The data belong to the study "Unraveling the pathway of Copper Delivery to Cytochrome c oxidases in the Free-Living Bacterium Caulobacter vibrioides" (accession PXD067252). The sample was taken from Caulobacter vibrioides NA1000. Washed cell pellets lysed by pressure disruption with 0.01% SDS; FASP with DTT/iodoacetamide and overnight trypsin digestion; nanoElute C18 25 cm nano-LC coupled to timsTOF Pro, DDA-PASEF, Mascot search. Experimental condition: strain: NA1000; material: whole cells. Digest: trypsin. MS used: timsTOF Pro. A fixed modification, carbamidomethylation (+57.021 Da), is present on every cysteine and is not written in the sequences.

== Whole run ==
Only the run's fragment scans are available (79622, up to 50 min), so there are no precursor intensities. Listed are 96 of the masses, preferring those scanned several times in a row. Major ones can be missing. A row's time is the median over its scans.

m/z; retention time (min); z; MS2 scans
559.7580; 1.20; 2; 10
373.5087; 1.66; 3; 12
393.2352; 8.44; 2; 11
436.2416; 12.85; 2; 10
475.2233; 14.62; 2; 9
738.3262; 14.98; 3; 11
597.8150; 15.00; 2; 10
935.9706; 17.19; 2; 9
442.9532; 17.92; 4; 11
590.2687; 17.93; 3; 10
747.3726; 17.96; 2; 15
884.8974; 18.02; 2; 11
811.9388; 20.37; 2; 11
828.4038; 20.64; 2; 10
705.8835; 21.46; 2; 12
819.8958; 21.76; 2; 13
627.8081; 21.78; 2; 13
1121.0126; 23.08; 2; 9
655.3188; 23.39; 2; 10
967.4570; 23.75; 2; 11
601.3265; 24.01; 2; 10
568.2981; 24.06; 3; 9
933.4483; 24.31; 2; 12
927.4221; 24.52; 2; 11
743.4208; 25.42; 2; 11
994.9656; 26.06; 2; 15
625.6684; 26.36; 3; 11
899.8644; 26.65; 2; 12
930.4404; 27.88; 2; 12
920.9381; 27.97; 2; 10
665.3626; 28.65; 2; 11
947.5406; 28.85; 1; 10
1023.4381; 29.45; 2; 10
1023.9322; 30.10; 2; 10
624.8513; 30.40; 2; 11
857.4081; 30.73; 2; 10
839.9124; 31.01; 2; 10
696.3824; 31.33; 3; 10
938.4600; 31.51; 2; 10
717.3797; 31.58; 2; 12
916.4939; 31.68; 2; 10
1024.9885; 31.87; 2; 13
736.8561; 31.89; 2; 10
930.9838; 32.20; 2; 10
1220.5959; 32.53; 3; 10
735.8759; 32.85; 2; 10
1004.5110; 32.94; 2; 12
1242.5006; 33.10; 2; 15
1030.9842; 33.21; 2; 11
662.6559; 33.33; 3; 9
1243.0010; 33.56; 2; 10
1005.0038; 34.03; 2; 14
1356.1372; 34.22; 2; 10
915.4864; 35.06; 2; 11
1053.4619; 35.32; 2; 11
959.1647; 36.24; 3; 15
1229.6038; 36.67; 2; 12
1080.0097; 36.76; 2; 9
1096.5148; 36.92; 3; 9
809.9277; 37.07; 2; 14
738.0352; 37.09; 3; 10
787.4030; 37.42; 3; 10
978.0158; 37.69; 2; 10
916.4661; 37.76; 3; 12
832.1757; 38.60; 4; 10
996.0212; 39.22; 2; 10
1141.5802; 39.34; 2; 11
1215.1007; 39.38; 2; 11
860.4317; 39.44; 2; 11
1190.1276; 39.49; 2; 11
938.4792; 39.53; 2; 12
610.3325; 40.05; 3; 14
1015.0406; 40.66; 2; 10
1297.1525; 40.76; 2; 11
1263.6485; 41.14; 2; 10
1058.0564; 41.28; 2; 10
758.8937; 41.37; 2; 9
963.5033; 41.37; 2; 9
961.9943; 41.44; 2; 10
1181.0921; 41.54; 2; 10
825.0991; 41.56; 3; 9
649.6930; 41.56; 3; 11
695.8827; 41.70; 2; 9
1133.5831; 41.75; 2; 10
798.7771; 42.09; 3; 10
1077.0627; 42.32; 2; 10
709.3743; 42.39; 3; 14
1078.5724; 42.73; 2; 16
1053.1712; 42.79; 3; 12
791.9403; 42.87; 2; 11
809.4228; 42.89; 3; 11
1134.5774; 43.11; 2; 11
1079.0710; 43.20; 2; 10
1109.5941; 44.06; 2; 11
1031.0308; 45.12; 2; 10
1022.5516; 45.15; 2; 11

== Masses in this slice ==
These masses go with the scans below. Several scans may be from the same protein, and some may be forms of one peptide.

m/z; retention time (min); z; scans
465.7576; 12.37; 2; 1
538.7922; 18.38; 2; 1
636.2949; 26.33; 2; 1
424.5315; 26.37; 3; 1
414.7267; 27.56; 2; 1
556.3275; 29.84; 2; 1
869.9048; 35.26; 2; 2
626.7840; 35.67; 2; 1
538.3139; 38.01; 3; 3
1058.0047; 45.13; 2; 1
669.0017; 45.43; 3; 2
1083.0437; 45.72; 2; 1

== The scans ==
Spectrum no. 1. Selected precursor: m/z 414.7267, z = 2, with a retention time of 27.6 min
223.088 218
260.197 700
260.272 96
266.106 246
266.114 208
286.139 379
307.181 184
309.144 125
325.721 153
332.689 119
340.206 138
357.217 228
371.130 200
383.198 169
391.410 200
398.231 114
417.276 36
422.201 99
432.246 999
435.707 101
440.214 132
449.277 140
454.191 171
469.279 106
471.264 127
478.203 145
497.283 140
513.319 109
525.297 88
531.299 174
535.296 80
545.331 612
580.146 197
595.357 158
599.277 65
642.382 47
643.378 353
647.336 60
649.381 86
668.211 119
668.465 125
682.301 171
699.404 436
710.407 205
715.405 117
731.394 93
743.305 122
Peak assignments: y2 +LK (260.197); y4 +GD (432.246); y5 +L (545.331); y6 +P (642.382); y7 +G (699.404); y3-H2O (357.217); b3-H2O (266.114); int LGD (286.139)
ID: EGPLGDLK (almost certain)
Protein: Cell shape-determining protein MreC (mreC, B8H610)

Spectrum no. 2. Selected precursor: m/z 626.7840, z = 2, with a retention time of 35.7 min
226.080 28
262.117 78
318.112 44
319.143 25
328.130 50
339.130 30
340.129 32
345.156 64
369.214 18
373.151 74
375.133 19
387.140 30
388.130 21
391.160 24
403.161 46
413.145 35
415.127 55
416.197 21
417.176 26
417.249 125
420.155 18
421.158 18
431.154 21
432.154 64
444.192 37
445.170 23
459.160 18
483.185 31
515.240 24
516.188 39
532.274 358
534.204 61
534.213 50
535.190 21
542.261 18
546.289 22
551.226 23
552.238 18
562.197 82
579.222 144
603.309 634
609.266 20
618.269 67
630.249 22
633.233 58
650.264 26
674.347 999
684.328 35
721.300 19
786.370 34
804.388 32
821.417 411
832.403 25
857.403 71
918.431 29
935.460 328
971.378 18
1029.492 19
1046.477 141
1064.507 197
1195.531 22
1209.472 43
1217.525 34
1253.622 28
Peak assignments: y3 +LER (417.249); y4 +D (532.274); y5 +A (603.309); y6 +A (674.347); y7 +F (821.417); y8 +N (935.460); y9 +E (1064.507); y10 +M (1195.531); b3 +GME (318.112); b4 +N (432.154); b5 +F (579.222); b6 +A (650.264); b7 +A (721.300); y4-NH3 (515.240); y7-NH3 (804.388); y8-NH3 (918.431); y9-H2O (1046.477); b4-NH3 (415.127); b5-NH3 (562.197); b6-NH3 (633.233); a5 (551.226); precursor-NH3++ (618.269); int NF (262.117); int ENF-H2O (373.151); int MEN (375.133); int ENF (391.160)
ID: GMENFAADLER (almost certain)
Protein: Poly(3-hydroxyalkanoate) polymerase (CCNA_01444, A0A0H3C9D4)

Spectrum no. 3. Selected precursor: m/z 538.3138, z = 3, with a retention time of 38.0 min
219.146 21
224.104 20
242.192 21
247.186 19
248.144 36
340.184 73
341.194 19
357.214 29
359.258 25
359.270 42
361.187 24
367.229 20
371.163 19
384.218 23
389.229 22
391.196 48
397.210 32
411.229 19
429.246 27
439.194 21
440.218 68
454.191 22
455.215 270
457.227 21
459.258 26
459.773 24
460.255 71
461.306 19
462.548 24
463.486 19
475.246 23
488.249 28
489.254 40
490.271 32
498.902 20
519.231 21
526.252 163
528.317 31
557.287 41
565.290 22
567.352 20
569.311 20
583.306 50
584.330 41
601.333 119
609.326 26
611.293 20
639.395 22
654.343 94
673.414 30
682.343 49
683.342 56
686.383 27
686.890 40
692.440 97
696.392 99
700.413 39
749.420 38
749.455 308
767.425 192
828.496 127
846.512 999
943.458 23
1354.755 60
Peak assignments: y3 +LVK (359.270); y6 +SFV (692.440); y7 +G (749.455); y8 +P (846.512); y13++ (686.383); b6 (696.392); b7 +A (767.425); b7++ (384.218); y8-H2O (828.496); b6-NH3++ (340.184); b7-H2O (749.420); b11-H2O++ (569.311); int GSFV (391.196); int PLED (455.215); int PGSFV (488.249); int PLEDA (526.252); int PGSFVL (601.333); y13++ isotope (686.890)
ID: LKPLEDAPGSFVLVK (highly likely)
Protein: Poly(3-hydroxyalkanoate) polymerase (CCNA_01444, A0A0H3C9D4)

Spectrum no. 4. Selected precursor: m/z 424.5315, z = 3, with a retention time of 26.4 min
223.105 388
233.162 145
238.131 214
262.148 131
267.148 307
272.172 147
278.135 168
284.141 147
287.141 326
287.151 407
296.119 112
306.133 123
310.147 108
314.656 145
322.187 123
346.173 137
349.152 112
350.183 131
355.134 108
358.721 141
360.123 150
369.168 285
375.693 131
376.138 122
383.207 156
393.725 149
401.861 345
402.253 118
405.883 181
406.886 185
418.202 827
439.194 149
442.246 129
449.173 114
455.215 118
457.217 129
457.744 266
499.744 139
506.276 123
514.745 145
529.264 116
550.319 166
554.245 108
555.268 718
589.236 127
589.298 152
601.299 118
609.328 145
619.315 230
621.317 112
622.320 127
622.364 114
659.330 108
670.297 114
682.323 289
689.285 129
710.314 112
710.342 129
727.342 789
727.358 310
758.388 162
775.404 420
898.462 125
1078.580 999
Peak assignments: y3 +ENR (418.202); y4 +H (555.268); y4++ (278.135); y6 +TA (727.342); y6-NH3 (710.314); a2 (223.105); int TAHE (439.194); int FTAH (457.217)
ID: SYFFTAHENR (highly likely)
Protein: Cell shape-determining protein MreC (mreC, B8H610)

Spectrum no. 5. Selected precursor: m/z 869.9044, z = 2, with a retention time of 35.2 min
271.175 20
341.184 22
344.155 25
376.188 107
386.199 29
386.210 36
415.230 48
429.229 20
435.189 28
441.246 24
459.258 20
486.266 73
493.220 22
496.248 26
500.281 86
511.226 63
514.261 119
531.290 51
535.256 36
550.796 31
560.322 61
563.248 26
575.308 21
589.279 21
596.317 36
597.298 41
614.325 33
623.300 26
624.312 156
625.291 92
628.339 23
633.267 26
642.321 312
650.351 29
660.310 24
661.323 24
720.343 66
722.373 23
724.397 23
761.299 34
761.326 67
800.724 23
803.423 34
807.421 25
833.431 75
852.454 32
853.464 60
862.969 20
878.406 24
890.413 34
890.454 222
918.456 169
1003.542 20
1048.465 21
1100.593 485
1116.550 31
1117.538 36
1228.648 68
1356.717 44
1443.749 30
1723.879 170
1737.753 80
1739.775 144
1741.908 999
Peak assignments: y4 (500.281); y5 +C (660.310); y9 (1048.465); b3 +FLD (376.188); y3-NH3 (386.199)
ID: FLDVTDGETTCPIDR (highly likely)
Protein: Thiol-disulfide oxidoreductase (CCNA_02970, A0A0H3CAF4)

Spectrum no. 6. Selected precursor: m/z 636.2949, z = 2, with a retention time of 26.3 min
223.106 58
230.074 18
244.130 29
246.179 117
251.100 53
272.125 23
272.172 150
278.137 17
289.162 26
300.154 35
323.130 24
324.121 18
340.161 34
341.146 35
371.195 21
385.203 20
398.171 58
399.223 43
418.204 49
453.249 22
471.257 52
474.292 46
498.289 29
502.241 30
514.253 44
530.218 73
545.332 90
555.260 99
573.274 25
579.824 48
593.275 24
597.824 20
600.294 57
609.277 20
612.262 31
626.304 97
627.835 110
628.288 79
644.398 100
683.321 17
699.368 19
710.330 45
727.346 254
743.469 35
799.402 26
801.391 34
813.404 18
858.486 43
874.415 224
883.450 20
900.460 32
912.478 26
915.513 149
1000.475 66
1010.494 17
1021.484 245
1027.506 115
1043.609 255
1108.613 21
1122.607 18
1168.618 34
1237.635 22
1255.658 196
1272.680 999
The same neutral mass as scan 4, at another charge and at about the same time. Recurring here: that scan's y3, y4 and y6.
Peak assignments: y2 +NR (289.162); y3 +E (418.204); y4 +H (555.260); y5 +A (626.304); y6 +T (727.346); y7 +F (874.415); y8 +F (1021.484); b2 +SY (251.100); b3 +F (398.171); y5-NH3 (609.277); y8-H2O++ (502.241); a2 (223.106)
ID: SYFFTAHENR (almost certain)
Protein: Cell shape-determining protein MreC (mreC, B8H610)
Likely co-fragmented peptide: NDKGDVVALDVK/2 at m/z 636.84, with y2 (246.179); y4 (474.292); b5 (530.218); y5 (545.332); y6 (644.398); y7 (743.469); y8 (858.486); b9 (912.478); y9 (915.513); b10 (1027.506); y10 (1043.609)

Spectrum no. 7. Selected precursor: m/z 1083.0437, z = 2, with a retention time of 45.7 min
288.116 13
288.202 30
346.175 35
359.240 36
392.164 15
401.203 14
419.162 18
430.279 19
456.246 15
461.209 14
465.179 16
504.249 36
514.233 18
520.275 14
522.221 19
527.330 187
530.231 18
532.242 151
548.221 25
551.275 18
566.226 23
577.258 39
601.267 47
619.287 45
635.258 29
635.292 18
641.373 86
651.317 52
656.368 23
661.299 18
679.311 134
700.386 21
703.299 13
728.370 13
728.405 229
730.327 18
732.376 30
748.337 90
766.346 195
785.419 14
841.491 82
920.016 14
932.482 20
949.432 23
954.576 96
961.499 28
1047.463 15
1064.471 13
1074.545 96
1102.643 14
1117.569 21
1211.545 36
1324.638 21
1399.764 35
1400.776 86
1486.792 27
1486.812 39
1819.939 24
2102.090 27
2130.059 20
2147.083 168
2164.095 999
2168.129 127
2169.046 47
Peak assignments: y2 +LR (288.202); y3 +A (359.240); y4 +A (430.279); y5 +P (527.330); y6 +N (641.373); y7 +S (728.405); y8 +I (841.491); y9 +L (954.576); y13 (1399.764); y13++ (700.386); y14 +S (1486.792); y17 +DAF (1819.939); b3 +MLT (346.175); b4 +D (461.209); b5 +A (532.242); b6 +F (679.311); b7 +S (766.346); b10 +PSN (1064.471); b11 +F (1211.545); b12 +L (1324.638); b5-H2O (514.233); b6-H2O (661.299); b7-H2O (748.337); b10-NH3 (1047.463); a5 (504.249); a6 (651.317); precursor-NH3++ (1074.545); int LTDA (401.203)
ID: MLTDAFSPSNFLISNPAALR (highly likely)
Protein: Poly(3-hydroxyalkanoate) polymerase (CCNA_01444, A0A0H3C9D4)

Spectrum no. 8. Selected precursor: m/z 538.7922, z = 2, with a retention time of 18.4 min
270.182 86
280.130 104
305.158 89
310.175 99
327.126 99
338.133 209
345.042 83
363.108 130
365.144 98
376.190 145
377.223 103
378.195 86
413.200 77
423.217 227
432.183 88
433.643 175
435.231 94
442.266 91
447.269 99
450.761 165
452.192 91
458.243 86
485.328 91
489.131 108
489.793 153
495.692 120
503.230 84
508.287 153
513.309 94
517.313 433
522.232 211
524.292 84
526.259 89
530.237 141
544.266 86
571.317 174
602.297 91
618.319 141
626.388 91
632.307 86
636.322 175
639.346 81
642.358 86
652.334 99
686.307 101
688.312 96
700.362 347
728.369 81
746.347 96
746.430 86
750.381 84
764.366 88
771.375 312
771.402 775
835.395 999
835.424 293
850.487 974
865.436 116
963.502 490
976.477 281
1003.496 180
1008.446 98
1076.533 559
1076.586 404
Peak assignments: y4 (522.232); y6 +EL (764.366); y7 +A (835.395); y8 +K (963.502); b4 (442.266); b6 +LA (626.388); y5-CH4SO (571.317); y6-CH4SO (700.362); y6-H2O (746.347); y7-CH4SO (771.402)
ID: LKAELAEM[Oxidation]R (almost certain)
Protein: Cell shape-determining protein MreC (mreC, B8H610)

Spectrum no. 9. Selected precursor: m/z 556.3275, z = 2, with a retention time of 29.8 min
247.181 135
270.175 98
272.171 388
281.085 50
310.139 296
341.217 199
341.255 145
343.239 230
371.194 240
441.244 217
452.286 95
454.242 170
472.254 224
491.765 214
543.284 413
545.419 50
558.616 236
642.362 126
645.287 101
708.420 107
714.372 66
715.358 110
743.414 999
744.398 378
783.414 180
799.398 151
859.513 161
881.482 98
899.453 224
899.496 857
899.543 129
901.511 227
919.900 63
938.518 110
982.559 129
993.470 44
Peak assignments: y2 +PR (272.171); y4 +EA (472.254); y5 +A (543.284); y6 +V (642.362); y7 +T (743.414); y9 +GV (899.496); y4-H2O (454.242); y9-H2O (881.482); y9-H2O++ (441.244); b5-H2O (452.286); int VAEA (371.194)
ID: VIGVTVAEAPR (almost certain)
Protein: Serine protease (CA606_14700, A0A290MNX5)

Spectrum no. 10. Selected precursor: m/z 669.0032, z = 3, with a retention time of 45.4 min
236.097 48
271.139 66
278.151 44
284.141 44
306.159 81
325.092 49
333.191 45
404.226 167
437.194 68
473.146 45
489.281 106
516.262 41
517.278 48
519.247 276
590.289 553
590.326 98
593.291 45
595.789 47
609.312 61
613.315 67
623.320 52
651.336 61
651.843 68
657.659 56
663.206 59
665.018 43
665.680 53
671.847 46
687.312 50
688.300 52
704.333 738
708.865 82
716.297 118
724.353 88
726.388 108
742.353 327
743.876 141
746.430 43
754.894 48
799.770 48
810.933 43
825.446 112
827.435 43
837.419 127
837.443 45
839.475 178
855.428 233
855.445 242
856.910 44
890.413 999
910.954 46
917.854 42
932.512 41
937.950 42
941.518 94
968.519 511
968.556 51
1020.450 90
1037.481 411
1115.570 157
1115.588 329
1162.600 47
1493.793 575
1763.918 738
Peak assignments: y3 +QTR (404.226); y4 +D (519.247); y5 +A (590.289); y6 +N (704.333); y7 +W (890.413); y8 +F (1037.481); b6 (742.353); b7 +L (855.428); b8 +L (968.519); b9 +F (1115.588); b10++ +W (651.336); b12++ +NA (743.876); y6-NH3 (687.312); y7-NH3++ (437.194); y8-NH3 (1020.450); y10-H2O++ (623.320); b5-H2O (609.312); b7-H2O (837.419); b14-NH3++ (856.910); a7 (827.435); b10++ isotope (651.843)
ID: EPRPFDLLFWNADQTR (almost certain)
Protein: Poly(3-hydroxyalkanoate) polymerase (CCNA_01444, A0A0H3C9D4)

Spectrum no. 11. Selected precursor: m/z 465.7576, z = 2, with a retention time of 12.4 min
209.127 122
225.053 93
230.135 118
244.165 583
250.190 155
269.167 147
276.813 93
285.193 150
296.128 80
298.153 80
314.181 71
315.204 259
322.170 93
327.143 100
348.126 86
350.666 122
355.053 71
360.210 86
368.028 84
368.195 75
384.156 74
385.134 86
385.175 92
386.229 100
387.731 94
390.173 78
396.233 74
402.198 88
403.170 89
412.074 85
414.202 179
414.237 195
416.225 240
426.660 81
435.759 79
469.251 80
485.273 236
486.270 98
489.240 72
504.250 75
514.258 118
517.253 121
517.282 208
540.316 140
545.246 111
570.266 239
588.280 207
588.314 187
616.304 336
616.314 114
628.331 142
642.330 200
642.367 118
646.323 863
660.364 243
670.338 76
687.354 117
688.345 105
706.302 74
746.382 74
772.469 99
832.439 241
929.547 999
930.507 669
Peak assignments: y2 +PK (244.165); y3 +A (315.204); b6 (616.314); b7 +A (687.354); a6 (588.314); precursor (930.507)
ID: [Acetyl]-MATAKAAPK (highly likely)
Protein: Poly(3-hydroxyalkanoate) polymerase (CCNA_01444, A0A0H3C9D4)

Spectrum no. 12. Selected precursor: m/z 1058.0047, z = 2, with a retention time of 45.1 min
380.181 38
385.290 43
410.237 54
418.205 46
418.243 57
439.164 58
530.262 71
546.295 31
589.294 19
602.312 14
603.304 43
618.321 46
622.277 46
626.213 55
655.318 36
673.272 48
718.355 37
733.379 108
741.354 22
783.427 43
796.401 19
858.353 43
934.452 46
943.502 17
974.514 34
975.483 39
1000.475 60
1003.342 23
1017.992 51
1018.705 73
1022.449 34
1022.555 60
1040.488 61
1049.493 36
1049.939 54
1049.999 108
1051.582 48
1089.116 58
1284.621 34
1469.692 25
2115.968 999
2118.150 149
Peak assignments: y4 (418.243); y5 +Q (546.295); y8 +ELW (974.514); y10 +YM[Oxidation] (1284.621); y12 +GQ (1469.692); precursor-NH3++ (1049.493)
ID: AQADLFGQYM[Oxidation]ELWQTAAR (highly likely)
Protein: Poly(3-hydroxyalkanoate) polymerase (CCNA_01444, A0A0H3C9D4)

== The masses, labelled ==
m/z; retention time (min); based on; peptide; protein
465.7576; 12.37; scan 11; [Acetyl]-MATAKAAPK; Poly(3-hydroxyalkanoate) polymerase (A0A0H3C9D4)
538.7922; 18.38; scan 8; LKAELAEM[Oxidation]R; mreC
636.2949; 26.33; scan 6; SYFFTAHENR; mreC
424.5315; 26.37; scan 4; SYFFTAHENR; mreC
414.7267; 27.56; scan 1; EGPLGDLK; mreC
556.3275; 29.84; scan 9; VIGVTVAEAPR; Serine protease (A0A290MNX5)
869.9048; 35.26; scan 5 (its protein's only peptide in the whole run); FLDVTDGETTCPIDR; Thiol-disulfide oxidoreductase (A0A0H3CAF4) (rests on one peptide)
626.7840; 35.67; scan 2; GMENFAADLER; Poly(3-hydroxyalkanoate) polymerase (A0A0H3C9D4)
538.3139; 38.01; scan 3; LKPLEDAPGSFVLVK; Poly(3-hydroxyalkanoate) polymerase (A0A0H3C9D4)
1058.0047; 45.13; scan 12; AQADLFGQYM[Oxidation]ELWQTAAR; Poly(3-hydroxyalkanoate) polymerase (A0A0H3C9D4)
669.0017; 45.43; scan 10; EPRPFDLLFWNADQTR; Poly(3-hydroxyalkanoate) polymerase (A0A0H3C9D4)
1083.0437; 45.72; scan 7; MLTDAFSPSNFLISNPAALR; Poly(3-hydroxyalkanoate) polymerase (A0A0H3C9D4)

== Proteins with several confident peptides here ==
- Scans 1, 4, 6 and 8: 3 peptides of Cell shape-determining protein MreC (mreC, B8H610). These scans cover residues 5-12, 81-90 and 92-100 of its 346 residues.
- Scans 2, 3, 7, 10, 11 and 12: 6 peptides of Poly(3-hydroxyalkanoate) polymerase (CCNA_01444, A0A0H3C9D4). These scans cover residues 1-9, 147-164, 233-252, 265-275, 499-514 and 655-669 of its 672 residues.